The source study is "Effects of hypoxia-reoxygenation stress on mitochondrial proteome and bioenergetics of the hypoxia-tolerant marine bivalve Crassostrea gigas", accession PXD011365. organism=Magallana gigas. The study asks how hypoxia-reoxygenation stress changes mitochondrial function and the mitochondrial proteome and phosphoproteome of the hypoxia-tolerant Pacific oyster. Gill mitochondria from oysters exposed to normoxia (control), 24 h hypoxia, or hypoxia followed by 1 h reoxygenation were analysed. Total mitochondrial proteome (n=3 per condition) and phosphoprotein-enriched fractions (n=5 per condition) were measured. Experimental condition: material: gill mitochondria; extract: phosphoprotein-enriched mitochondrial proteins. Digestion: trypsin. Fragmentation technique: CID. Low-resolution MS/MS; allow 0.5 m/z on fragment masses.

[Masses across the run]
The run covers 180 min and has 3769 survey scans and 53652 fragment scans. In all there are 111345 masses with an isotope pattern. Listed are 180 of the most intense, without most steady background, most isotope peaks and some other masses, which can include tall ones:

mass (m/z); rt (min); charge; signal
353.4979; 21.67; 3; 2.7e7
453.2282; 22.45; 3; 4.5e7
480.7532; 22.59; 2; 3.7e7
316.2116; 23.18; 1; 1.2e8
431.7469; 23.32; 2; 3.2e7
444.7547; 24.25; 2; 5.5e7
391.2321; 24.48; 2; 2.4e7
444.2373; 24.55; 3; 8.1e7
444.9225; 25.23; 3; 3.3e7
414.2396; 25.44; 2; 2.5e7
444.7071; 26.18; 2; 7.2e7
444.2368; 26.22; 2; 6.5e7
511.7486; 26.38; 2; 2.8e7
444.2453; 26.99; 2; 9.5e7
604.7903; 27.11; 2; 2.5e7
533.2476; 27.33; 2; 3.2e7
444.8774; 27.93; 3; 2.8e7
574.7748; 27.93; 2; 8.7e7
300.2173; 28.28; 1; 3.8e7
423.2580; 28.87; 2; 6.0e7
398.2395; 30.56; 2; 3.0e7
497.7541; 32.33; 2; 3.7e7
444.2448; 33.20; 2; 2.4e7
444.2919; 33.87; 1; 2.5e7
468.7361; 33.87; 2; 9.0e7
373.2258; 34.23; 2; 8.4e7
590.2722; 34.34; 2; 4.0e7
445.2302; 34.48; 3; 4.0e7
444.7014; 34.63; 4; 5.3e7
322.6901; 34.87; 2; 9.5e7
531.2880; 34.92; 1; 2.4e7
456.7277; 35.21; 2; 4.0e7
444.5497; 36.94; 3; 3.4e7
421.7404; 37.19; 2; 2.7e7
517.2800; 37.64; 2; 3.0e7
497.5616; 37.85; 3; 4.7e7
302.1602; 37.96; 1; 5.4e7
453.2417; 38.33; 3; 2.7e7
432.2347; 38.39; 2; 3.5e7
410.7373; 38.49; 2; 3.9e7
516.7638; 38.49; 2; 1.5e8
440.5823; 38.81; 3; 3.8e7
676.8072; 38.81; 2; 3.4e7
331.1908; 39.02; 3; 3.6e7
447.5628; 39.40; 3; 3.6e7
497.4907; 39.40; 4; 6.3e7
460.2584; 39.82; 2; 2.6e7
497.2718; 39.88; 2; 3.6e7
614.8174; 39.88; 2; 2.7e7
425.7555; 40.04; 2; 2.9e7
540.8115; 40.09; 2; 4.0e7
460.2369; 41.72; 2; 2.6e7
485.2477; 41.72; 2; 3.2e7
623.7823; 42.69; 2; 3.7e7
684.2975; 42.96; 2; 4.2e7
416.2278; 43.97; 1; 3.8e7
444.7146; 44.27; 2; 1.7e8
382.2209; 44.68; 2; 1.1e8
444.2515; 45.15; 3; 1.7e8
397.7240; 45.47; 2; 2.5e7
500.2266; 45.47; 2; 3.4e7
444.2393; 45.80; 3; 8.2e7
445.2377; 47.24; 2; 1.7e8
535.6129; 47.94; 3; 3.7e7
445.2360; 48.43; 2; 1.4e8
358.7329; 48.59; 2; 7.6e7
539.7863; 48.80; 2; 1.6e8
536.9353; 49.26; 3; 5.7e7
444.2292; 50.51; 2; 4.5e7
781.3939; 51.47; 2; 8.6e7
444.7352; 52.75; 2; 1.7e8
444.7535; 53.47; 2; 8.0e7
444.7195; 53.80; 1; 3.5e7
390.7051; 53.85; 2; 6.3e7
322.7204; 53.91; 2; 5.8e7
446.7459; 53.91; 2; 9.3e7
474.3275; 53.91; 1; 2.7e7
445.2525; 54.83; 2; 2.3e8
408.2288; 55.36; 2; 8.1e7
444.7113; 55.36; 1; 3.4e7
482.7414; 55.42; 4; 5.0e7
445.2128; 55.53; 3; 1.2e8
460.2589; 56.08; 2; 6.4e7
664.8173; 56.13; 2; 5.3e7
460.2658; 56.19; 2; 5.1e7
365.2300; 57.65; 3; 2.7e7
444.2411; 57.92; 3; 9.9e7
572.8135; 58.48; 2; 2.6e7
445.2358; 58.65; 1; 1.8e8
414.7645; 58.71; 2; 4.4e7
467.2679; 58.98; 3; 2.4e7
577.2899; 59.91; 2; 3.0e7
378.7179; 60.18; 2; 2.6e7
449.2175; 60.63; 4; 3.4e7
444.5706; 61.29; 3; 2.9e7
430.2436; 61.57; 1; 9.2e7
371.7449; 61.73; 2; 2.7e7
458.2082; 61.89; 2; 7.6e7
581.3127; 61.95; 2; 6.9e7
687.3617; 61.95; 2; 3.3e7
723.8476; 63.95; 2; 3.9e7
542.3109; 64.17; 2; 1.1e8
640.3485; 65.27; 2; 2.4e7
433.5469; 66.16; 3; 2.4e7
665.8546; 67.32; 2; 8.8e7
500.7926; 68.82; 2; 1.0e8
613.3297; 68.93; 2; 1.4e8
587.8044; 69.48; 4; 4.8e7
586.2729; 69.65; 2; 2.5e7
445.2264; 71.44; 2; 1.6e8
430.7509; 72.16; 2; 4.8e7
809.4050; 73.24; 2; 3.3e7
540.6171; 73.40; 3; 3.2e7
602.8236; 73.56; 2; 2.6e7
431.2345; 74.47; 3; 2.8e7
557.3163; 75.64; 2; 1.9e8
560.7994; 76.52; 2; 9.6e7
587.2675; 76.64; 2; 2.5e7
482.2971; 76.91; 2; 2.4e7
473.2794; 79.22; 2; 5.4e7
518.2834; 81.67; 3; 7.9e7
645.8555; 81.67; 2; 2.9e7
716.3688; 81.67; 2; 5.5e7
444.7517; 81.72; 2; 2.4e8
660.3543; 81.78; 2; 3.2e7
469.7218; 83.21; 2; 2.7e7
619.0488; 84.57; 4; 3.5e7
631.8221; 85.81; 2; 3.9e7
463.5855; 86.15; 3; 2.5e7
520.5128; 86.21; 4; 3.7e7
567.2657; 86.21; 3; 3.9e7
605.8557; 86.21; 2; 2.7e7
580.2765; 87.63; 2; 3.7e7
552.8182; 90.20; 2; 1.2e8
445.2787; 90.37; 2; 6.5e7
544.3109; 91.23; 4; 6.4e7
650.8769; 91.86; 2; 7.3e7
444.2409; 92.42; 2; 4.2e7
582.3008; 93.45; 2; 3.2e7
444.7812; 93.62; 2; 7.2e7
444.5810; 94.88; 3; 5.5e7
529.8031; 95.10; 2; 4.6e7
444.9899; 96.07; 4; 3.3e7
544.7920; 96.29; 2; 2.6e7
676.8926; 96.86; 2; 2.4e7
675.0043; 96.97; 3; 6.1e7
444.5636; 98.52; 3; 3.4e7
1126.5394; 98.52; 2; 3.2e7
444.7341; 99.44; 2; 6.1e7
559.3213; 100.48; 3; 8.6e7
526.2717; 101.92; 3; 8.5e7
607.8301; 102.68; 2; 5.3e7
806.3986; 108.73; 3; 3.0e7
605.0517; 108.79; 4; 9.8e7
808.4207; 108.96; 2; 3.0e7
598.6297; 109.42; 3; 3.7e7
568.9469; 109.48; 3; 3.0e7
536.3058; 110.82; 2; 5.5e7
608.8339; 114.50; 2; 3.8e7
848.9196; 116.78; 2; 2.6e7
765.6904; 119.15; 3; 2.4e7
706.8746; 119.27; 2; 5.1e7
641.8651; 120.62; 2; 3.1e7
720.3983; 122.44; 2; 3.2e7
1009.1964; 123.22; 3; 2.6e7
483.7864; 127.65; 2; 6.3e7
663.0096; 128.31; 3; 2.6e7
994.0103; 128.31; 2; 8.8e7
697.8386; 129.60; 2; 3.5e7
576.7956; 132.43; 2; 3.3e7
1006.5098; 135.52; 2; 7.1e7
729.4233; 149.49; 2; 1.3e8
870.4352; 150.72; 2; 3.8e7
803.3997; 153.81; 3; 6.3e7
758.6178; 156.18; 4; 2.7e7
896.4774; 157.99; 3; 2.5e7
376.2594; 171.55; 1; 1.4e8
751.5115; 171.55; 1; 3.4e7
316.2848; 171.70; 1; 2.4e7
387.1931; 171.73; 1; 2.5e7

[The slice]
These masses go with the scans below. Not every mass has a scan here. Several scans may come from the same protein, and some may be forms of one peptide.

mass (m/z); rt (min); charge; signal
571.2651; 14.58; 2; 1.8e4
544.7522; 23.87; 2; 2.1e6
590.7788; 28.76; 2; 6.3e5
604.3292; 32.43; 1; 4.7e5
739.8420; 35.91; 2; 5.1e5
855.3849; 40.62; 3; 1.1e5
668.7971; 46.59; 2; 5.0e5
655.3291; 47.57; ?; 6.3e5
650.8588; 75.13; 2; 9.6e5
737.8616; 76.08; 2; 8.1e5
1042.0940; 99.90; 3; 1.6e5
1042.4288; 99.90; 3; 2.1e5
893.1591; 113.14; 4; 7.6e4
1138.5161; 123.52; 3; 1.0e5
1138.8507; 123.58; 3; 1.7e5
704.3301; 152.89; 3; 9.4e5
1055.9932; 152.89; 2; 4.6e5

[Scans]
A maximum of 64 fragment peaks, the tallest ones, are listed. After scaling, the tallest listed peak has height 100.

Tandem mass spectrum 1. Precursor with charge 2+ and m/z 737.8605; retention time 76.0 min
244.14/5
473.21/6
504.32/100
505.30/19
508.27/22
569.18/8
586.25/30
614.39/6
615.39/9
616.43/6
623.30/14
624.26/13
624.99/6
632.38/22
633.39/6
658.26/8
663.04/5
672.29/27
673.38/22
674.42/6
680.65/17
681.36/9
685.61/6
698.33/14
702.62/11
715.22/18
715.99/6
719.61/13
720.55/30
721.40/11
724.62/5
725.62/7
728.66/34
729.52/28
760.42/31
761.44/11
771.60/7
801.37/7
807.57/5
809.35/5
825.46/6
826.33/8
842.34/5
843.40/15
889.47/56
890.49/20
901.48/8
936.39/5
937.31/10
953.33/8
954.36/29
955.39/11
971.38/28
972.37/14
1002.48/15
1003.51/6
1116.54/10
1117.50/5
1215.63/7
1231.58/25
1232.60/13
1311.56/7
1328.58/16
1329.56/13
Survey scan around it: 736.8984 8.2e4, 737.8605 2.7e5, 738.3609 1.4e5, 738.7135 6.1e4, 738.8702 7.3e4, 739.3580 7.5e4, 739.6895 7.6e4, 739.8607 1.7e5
Candidate: NEDNLEQQPFLK
Conf.: firm
Annotation: 244.14: b2, 473.21: b4, 504.32: y4, 505.30: y4 isotope, 569.18: b5-NH3, 586.25: b5, 614.39: y5-H2O, 615.39: y5-NH3, 632.38: y5, 633.39: y5 isotope, 698.33: b6-NH3, 715.22: b6, 728.66: prec-H2O^2+, 760.42: y6, 761.44: y6 isotope, 825.46: b7-H2O, 826.33: b7-NH3, 843.40: b7, 889.47: y7, 890.49: y7 isotope, 953.33: b8-H2O, 954.36: b8-NH3, 955.39: b8-NH3 isotope, 971.38: b8, 972.37: b8 isotope, 1002.48: y8, 1003.51: y8 isotope, 1116.54: y9, 1117.50: y9 isotope, 1215.63: b10, 1231.58: y10, 1232.60: y10 isotope, 1311.56: b11-NH3, 1328.58: b11, 1329.56: b11 isotope

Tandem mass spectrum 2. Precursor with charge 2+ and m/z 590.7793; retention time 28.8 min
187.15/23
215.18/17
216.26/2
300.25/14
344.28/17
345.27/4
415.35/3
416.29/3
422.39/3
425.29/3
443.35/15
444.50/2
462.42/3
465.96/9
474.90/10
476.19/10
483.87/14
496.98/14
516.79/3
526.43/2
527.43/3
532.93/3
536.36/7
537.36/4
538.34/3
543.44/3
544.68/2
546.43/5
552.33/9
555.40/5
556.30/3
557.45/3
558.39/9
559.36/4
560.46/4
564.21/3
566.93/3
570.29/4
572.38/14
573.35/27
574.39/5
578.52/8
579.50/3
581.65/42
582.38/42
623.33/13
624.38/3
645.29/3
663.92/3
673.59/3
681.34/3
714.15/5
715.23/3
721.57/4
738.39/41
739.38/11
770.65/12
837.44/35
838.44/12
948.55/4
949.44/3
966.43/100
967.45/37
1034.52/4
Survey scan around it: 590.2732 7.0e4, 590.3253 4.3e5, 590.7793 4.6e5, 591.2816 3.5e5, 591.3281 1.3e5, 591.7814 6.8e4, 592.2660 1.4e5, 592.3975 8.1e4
Candidate: TIEVDSNTC[+71.0371]K
Conf.: fair
Annotation: 187.15: a2, 215.18: b2, 344.28: b3, 415.35: a4, 422.39: y3, 425.29: b4-H2O, 443.35: b4, 444.50: b4 isotope, 474.90: y8-H2O^2+, 483.87: y8^2+, 536.36: y4, 558.39: b5, 559.36: b5 isotope, 581.65: prec-H2O^2+, 623.33: y5, 624.38: y5 isotope, 645.29: b6, 738.39: y6, 739.38: y6 isotope, 837.44: y7, 838.44: y7 isotope, 948.55: y8-H2O, 966.43: y8, 967.45: y8 isotope, 1034.52: b9

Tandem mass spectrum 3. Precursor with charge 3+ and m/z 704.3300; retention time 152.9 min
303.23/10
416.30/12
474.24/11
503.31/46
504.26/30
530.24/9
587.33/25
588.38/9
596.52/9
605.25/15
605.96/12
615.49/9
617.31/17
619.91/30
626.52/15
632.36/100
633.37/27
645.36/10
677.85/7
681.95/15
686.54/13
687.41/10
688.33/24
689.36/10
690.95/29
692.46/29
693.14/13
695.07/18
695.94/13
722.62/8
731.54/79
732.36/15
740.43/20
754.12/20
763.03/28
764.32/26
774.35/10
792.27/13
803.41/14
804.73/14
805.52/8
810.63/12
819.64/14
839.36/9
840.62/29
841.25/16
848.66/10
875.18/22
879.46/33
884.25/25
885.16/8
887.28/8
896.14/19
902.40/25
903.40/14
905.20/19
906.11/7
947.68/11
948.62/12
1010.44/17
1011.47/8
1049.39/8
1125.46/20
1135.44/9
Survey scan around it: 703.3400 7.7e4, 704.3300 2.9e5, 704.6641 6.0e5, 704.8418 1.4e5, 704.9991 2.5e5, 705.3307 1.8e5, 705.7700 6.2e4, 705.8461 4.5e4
Candidate: DTQELTDVFDDTVESLQR
Conf.: firm
Annotation: 303.23: y2, 416.30: y3, 474.24: b4, 503.31: y4, 587.33: b5, 588.38: b5 isotope, 605.25: y10^2+, 632.36: y5, 633.37: y5 isotope, 681.95: b12-H2O^2+, 688.33: b6, 689.36: b6 isotope, 690.95: b12^2+, 731.54: y6 or b13-H2O^2+, 740.43: b13^2+, 763.03: y13^2+, 803.41: b7, 819.64: y14^2+, 848.66: b15^2+, 902.40: b8, 903.40: b8 isotope, 905.20: b16^2+

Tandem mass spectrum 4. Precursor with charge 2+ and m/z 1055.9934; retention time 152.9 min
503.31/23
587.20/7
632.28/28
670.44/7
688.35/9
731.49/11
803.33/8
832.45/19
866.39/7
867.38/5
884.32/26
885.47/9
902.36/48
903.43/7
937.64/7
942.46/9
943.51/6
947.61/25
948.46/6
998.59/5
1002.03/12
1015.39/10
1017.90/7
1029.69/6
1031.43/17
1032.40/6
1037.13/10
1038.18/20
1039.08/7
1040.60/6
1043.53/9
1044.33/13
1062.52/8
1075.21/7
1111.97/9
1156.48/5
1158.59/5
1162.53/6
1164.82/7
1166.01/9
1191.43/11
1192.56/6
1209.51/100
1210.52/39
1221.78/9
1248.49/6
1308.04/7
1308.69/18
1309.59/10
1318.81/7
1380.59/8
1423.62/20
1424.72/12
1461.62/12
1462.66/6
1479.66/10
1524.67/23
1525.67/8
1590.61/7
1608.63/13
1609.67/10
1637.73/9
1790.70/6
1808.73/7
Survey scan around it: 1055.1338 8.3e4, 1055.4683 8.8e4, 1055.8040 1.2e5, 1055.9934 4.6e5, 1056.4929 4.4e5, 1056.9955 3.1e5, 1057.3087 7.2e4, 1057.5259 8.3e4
Same neutral mass as scan 3, in a different charge state and at about the same time. Recurring here: scan 3's b5, b6, b7, b8, y4 and y5.
Candidate: DTQELTDVFDDTVESLQR
Conf.: firm
Annotation: 503.31: y4, 587.20: b5, 632.28: y5, 688.35: b6, 731.49: y6, 803.33: b7, 832.45: y7, 884.32: b8-H2O, 885.47: b8-H2O isotope, 902.36: b8, 903.43: b8 isotope, 998.59: y17^2+, 1031.43: b9-H2O, 1062.52: y9, 1209.51: y10, 1210.52: y10 isotope, 1308.69: y11, 1309.59: y11 isotope, 1380.59: b12, 1423.62: y12, 1424.72: y12 isotope, 1461.62: b13-H2O, 1479.66: b13, 1524.67: y13, 1525.67: y13 isotope, 1590.61: b14-H2O, 1608.63: b14, 1609.67: b14 isotope, 1637.73: y14, 1790.70: b16-H2O, 1808.73: b16

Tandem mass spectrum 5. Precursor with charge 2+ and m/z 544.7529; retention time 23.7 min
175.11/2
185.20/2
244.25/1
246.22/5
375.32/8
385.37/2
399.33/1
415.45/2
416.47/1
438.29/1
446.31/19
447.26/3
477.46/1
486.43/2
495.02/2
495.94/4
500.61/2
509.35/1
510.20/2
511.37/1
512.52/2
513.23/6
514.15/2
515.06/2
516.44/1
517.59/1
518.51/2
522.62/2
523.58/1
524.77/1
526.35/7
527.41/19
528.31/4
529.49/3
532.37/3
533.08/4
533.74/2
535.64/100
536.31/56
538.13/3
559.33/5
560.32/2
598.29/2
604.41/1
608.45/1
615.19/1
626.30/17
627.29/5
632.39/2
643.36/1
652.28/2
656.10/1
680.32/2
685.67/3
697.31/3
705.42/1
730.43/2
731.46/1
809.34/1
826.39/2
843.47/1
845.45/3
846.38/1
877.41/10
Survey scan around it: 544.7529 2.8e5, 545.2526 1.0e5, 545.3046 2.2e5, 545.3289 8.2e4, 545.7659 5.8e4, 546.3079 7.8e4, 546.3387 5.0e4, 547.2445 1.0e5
Candidate: QDDGNIAEAR
Conf.: firm
Annotation: 246.22: y2, 375.32: y3, 446.31: y4, 447.26: y4 isotope, 513.23: b5-NH3, 514.15: b5-NH3 isotope, 535.64: prec-H2O^2+, 559.33: y5, 560.32: y5 isotope, 626.30: b6-NH3, 627.29: b6-NH3 isotope, 697.31: b7-NH3, 730.43: y7, 731.46: y7 isotope, 845.45: y8, 846.38: y8 isotope

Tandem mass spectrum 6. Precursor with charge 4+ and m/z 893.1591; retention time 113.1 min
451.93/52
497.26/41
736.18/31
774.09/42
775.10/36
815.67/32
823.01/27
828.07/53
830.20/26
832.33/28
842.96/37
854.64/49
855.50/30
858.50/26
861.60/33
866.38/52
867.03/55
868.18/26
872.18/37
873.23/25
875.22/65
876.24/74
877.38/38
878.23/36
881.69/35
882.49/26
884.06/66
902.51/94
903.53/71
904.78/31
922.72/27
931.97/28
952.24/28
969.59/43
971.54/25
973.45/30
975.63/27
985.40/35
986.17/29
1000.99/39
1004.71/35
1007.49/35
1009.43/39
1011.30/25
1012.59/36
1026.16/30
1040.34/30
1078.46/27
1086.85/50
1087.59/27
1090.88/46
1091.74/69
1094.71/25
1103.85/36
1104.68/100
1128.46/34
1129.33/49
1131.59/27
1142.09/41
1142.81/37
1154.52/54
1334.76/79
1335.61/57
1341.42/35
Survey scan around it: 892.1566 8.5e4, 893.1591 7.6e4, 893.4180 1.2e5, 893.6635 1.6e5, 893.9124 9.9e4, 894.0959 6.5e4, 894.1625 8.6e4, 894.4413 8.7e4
Candidate: RSGNSDASNPADMNESDLSEKFEDAPFSPTIIK
Conf.: good
Annotation: 736.18: b21^3+, 774.09: b15^2+, 875.22: b17^2+, 902.51: y8, 971.54: b27^3+, 973.45: y9, 985.40: y27^3+, 1012.59: y18^2+, 1094.71: b21-H2O^2+, 1142.09: b32^3+, 1334.76: b25^2+, 1341.42: y24^2+

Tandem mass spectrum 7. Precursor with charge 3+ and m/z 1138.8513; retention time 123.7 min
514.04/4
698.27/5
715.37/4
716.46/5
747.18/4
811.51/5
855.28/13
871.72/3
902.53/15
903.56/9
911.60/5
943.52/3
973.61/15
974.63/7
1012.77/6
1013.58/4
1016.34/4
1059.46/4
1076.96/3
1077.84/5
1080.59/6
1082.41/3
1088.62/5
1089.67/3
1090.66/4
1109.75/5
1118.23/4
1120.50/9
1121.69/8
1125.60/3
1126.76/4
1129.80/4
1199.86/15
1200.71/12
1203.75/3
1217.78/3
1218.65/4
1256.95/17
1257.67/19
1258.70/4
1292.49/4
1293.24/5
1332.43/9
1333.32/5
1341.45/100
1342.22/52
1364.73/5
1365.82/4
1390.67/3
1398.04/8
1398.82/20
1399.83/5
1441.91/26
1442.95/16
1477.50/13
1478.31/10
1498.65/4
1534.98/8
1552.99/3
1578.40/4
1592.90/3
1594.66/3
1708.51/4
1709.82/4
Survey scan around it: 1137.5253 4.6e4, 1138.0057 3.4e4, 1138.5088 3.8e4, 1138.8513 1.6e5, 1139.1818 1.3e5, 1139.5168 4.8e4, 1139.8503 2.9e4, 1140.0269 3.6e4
Candidate: SGNSDASNPADMNESDLSEKFEDAPFSPTIIK picked at isotope +1
Conf.: fair
Next best: SGNSDASNPADMN[+0.9840]ESDLSEKFEDAPFSPTIIK (speculative)
Annotation, assuming the first: 811.51: y14^2+, 855.28: y15^2+, 902.53: y8, 903.56: y8 isotope, 911.60: y16^2+, 973.61: y9, 974.63: y9 isotope, 1012.77: y18^2+, 1016.34: b11, 1076.96: y19^2+, 1088.62: y10, 1089.67: y10 isotope, 1199.86: y21^2+, 1217.78: y11, 1256.95: b24^2+ or y22^2+, 1332.43: y24-H2O^2+, 1341.45: y24^2+, 1364.73: y12, 1365.82: y12 isotope, 1390.67: b14, 1441.91: y26^2+, 1477.50: b15 or y27^2+, 1534.98: y28^2+

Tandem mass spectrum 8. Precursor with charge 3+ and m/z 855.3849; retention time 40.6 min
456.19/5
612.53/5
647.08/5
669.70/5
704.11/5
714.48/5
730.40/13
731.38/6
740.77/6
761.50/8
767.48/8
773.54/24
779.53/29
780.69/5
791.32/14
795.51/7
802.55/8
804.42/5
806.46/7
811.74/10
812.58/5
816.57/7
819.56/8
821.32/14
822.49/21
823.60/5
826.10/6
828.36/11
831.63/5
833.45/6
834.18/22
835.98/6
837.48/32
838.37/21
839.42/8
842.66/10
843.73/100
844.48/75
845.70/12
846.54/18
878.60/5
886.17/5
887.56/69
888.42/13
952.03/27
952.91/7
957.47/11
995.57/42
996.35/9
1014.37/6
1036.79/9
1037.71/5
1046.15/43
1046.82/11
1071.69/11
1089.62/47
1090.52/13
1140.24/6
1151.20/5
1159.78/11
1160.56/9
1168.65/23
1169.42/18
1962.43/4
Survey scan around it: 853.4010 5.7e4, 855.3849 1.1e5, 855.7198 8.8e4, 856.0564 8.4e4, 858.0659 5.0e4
Candidate: VEGTSTSESPPTM[+15.9949]RQDDGNIAEAR
Conf.: firm
Annotation: 456.19: b5-H2O, 730.40: y7, 731.38: y7 isotope, 773.54: y22-H2O^3+ or b8-H2O, 779.53: y22^3+, 791.32: b8, 795.51: y14^2+, 822.49: y23^3+, 828.36: y8-NH3, 843.73: y15^2+, 887.56: y16^2+, 952.03: y17^2+, 957.47: b10-H2O, 995.57: y18^2+, 1046.15: y19^2+, 1089.62: y20^2+, 1140.24: y21^2+, 1151.20: b22-H2O^2+, 1159.78: y22-H2O^2+ or b22^2+, 1168.65: y22^2+

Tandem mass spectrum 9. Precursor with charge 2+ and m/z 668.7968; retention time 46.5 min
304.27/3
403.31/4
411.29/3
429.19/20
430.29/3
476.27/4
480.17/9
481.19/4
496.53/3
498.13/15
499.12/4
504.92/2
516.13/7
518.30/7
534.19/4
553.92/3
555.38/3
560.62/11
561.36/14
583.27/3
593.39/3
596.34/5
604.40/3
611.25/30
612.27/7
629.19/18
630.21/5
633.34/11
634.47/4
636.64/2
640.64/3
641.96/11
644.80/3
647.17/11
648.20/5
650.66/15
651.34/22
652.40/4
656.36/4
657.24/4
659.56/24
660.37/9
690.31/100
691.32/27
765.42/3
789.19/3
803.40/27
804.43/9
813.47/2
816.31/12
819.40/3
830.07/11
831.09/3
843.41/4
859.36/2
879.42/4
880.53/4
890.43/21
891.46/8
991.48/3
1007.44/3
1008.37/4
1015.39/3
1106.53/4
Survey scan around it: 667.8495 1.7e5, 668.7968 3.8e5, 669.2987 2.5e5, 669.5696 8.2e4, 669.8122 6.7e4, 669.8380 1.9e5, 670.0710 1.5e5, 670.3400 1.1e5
Candidate: ETDTSIGDDVER
Conf.: firm
Annotation: 304.27: y2, 403.31: y3, 429.19: b4-H2O, 430.29: b4-H2O isotope, 516.13: b5-H2O, 518.30: y4, 534.19: b5, 629.19: b6-H2O, 630.21: b6-H2O isotope, 633.34: y5, 634.47: y5 isotope, 647.17: b6, 648.20: b6 isotope, 690.31: y6, 691.32: y6 isotope, 803.40: y7, 804.43: y7 isotope, 819.40: b8, 890.43: y8, 891.46: y8 isotope, 991.48: y9, 1015.39: b10-H2O, 1106.53: y10

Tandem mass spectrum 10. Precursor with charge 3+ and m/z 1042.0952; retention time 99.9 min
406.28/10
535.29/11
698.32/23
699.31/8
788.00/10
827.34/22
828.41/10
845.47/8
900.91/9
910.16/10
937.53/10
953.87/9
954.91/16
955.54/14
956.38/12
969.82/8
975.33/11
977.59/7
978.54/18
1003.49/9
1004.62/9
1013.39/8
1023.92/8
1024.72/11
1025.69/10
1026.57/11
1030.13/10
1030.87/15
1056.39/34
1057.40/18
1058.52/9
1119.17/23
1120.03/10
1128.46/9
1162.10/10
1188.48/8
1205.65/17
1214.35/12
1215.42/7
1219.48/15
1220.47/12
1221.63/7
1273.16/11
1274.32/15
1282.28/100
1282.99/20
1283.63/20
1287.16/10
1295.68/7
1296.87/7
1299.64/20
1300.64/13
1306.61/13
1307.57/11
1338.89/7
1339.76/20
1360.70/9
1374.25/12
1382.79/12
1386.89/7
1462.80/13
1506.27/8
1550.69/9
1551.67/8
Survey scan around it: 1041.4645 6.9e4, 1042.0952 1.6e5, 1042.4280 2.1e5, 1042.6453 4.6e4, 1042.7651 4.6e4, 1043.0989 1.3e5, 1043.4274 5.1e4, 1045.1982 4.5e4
Candidate: LSC[+57.0215]SNPNDYHC[+57.0215]LLDESYTQEYEAC[+57.0215]R
Conf.: firm
Annotation: 406.28: y3, 535.29: y4, 698.32: y5, 699.31: y5 isotope, 788.00: b13^2+, 827.34: y6, 828.41: y6 isotope, 845.47: b14^2+, 900.91: b15-H2O^2+, 910.16: b15^2+, 953.87: b16^2+, 955.54: y7, 1004.62: y24^3+, 1056.39: y8, 1057.40: y8 isotope, 1119.17: y17^2+, 1188.48: b10, 1214.35: b20^2+, 1219.48: y9, 1220.47: y9 isotope, 1273.16: y20-H2O^2+, 1282.28: y20^2+, 1295.68: b21^2+, 1306.61: y10, 1307.57: y10 isotope, 1338.89: y21^2+, 1382.79: y22^2+, 1462.80: y23^2+, 1506.27: y24^2+, 1550.69: y12, 1551.67: y12 isotope

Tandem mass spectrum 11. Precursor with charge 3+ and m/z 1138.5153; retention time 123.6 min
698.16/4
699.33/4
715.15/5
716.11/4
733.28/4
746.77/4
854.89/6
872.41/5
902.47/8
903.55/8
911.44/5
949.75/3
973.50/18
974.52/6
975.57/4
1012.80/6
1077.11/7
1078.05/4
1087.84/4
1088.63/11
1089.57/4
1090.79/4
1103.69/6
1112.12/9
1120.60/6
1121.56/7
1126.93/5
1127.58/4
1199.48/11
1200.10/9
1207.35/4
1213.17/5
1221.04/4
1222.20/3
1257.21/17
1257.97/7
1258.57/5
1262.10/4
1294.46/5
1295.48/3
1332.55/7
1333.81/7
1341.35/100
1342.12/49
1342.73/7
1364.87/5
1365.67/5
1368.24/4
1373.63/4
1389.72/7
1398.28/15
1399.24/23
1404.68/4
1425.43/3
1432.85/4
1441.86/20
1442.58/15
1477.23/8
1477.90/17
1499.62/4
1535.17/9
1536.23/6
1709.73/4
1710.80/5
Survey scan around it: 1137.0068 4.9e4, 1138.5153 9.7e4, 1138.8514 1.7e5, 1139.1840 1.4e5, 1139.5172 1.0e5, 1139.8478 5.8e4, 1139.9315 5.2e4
Relative to scan 6, the neutral mass is about 156.08 Da lighter. Shared peaks include scan 6's y8, y9 and y24^2+.
Candidate: SGNSDASNPADMNESDLSEKFEDAPFSPTIIK
Conf.: firm
Annotation: 733.28: b8, 902.47: y8, 911.44: y16^2+, 973.50: y9, 974.52: y9 isotope, 1077.11: y19^2+, 1088.63: y10, 1089.57: y10 isotope, 1199.48: y21^2+ or y11-H2O, 1221.04: b23^2+, 1257.21: y22^2+, 1341.35: y24^2+, 1398.28: y25^2+, 1441.86: y26^2+, 1535.17: y28^2+

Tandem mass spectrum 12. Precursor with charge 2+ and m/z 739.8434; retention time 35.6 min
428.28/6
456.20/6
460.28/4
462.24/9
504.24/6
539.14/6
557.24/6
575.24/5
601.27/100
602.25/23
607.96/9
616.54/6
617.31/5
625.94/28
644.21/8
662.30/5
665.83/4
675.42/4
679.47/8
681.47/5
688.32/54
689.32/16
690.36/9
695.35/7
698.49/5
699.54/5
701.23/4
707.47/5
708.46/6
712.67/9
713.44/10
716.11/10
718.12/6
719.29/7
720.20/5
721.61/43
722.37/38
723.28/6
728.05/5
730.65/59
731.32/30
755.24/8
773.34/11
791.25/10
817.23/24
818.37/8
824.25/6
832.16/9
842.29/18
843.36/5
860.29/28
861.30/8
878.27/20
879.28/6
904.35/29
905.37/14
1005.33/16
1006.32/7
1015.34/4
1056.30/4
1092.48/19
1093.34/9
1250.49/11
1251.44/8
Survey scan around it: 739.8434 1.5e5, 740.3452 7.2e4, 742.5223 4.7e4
Candidate: VEGTSTSESPPTMR
Conf.: firm
Annotation: 456.20: b5-H2O, 504.24: y4, 557.24: b6-H2O, 575.24: b6, 601.27: y5, 602.25: y5 isotope, 625.94: y12^2+, 644.21: b7-H2O, 662.30: b7, 688.32: y6, 689.32: y6 isotope, 730.65: prec-H2O^2+, 773.34: b8-H2O, 791.25: b8, 817.23: y7, 818.37: y7 isotope, 860.29: b9-H2O, 861.30: b9-H2O isotope, 878.27: b9, 879.28: b9 isotope, 904.35: y8, 905.37: y8 isotope, 1005.33: y9, 1006.32: y9 isotope, 1092.48: y10, 1093.34: y10 isotope, 1250.49: y12, 1251.44: y12 isotope

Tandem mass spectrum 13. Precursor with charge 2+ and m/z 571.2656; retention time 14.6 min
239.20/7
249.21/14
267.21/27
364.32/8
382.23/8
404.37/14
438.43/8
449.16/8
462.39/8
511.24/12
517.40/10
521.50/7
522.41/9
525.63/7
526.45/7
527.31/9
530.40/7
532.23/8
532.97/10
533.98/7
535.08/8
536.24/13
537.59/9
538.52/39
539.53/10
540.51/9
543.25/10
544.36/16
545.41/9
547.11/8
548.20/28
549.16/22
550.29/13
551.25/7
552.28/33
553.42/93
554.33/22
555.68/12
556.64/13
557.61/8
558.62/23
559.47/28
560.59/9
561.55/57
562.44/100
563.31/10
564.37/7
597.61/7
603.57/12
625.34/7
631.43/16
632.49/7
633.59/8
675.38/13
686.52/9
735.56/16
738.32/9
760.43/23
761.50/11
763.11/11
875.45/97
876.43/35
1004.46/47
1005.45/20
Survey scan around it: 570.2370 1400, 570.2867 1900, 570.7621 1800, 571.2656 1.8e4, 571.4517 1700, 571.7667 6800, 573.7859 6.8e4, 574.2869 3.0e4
Candidate: HEDENITGAR
Conf.: firm
Annotation: 239.20: a2, 249.21: b2-H2O, 267.21: b2, 364.32: b3-H2O, 382.23: b3, 404.37: y4, 438.43: y8^2+, 511.24: b4, 517.40: y5, 562.44: prec-H2O^2+, 625.34: b5, 631.43: y6, 632.49: y6 isotope, 738.32: b6, 760.43: y7, 761.50: y7 isotope, 875.45: y8, 876.43: y8 isotope, 1004.46: y9, 1005.45: y9 isotope

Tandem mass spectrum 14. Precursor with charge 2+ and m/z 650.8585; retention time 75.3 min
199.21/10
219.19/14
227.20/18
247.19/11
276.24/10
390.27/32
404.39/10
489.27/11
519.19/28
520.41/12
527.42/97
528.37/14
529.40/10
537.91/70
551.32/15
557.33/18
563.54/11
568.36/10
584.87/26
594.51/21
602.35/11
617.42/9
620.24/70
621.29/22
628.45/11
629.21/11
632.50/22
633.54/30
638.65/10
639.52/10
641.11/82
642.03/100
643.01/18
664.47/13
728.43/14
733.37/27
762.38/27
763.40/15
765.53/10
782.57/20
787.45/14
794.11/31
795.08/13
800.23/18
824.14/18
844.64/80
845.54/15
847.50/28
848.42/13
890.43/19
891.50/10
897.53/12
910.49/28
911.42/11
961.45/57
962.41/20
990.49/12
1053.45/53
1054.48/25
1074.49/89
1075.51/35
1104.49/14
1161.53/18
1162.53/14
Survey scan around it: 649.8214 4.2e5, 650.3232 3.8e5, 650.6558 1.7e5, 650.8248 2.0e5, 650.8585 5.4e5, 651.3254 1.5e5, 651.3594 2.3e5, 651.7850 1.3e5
Candidate: IILNNLTDQEK
Conf.: firm
Annotation: 199.21: a2, 227.20: b2, 276.24: y2, 519.19: y4, 537.91: y9^2+, 551.32: b5-NH3, 568.36: b5, 594.51: y10^2+, 620.24: y5, 621.29: y5 isotope, 642.03: prec-H2O^2+, 664.47: b6-NH3, 733.37: y6, 765.53: b7-NH3, 782.57: b7, 847.50: y7, 848.42: y7 isotope, 897.53: b8, 961.45: y8, 962.41: y8 isotope, 1074.49: y9, 1075.51: y9 isotope

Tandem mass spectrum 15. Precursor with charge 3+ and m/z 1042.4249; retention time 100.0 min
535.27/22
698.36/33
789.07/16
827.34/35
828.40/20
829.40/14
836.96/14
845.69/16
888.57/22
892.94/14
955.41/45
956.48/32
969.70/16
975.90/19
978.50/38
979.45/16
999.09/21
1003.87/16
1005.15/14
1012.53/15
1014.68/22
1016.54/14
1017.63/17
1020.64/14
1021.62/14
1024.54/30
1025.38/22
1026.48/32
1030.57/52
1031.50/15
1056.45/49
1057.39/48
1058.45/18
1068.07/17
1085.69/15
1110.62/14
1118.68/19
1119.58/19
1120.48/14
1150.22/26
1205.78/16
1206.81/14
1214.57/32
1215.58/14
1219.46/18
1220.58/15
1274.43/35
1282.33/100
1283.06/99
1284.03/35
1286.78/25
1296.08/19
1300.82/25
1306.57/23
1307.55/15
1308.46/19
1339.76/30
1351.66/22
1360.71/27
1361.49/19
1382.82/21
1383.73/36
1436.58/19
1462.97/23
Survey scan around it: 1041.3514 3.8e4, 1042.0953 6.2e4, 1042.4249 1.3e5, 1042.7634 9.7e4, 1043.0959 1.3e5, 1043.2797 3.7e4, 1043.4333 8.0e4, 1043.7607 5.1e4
Against scan 10, this peptide measures about 0.99 Da heavier. Shared peaks include that scan's b20^2+, b21^2+, y4, y5, y6, y17^2+, y20^2+ and y23^2+.
Candidate: LSC[+57.0215]SNPNDYHC[+57.0215]LLDESYTQ[+0.9840]EYEAC[+57.0215]R
Conf.: tentative
Next best: LSC[+57.0215]SN[+0.9840]PNDYHC[+57.0215]LLDESYTQEYEAC[+57.0215]R (speculative); LSC[+57.0215]SNPN[+0.9840]DYHC[+57.0215]LLDESYTQEYEAC[+57.0215]R (speculative)
Annotation, assuming the first: 535.27: y4, 698.36: y5, 827.34: y6, 828.40: y6 isotope, 845.69: b14^2+, 888.57: b8, 969.70: y15^2+, 975.90: y23^3+, 1085.69: b18^2+, 1119.58: y17^2+, 1150.22: b19^2+, 1214.57: b20^2+, 1282.33: y20^2+, 1296.08: b21^2+, 1339.76: y21^2+, 1351.66: b22-H2O^2+, 1360.71: b22^2+, 1436.58: y11, 1462.97: y23^2+

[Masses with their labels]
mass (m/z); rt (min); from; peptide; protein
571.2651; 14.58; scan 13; HEDENITGAR; a variant or close relative of Uncharacterized protein (A0A8W8MI54)
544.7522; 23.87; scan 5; QDDGNIAEAR; Uncharacterized protein (A0A8W8MI54)
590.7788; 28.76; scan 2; TIEVDSNTC[+71.0371]K (uncertain); a variant or close relative of Uncharacterized protein (A0A8W8MI54), if the peptide is right
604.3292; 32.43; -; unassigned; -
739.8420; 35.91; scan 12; VEGTSTSESPPTMR; Uncharacterized protein (A0A8W8MI54)
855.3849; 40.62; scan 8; VEGTSTSESPPTM[+15.9949]RQDDGNIAEAR; Uncharacterized protein (A0A8W8MI54)
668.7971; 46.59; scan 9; ETDTSIGDDVER; a variant or close relative of Uncharacterized protein (A0A8W8MI54)
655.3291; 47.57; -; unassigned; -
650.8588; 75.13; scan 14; IILNNLTDQEK; a variant or close relative of Uncharacterized protein (A0A8W8MI54)
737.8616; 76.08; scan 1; NEDNLEQQPFLK; Uncharacterized protein (A0A8W8MI54)
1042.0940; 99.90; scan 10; LSC[+57.0215]SNPNDYHC[+57.0215]LLDESYTQEYEAC[+57.0215]R; Uncharacterized protein (A0A8W8MI54)
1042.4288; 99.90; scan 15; LSC[+57.0215]SNPNDYHC[+57.0215]LLDESYTQ[+0.9840]EYEAC[+57.0215]R (uncertain); Uncharacterized protein (A0A8W8MI54), if the peptide is right
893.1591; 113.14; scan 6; RSGNSDASNPADMNESDLSEKFEDAPFSPTIIK; Uncharacterized protein (A0A8W8MI54)
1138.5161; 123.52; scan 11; SGNSDASNPADMNESDLSEKFEDAPFSPTIIK; Uncharacterized protein (A0A8W8MI54)
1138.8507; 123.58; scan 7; SGNSDASNPADMNESDLSEKFEDAPFSPTIIK picked at isotope +1 (uncertain); Uncharacterized protein (A0A8W8MI54)
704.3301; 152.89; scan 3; DTQELTDVFDDTVESLQR; a variant or close relative of Uncharacterized protein (A0A8W8MI54)
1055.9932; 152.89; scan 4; DTQELTDVFDDTVESLQR; a variant or close relative of Uncharacterized protein (A0A8W8MI54)

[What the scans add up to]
- Scans 1, 3, 4, 5, 6, 7, 8, 9, 10, 11, 12, 13 and 14: 11 peptides of Uncharacterized protein (A0A8W8MI54, Magallana gigas) or of its close relatives. Scans 2 and 15 may belong here too.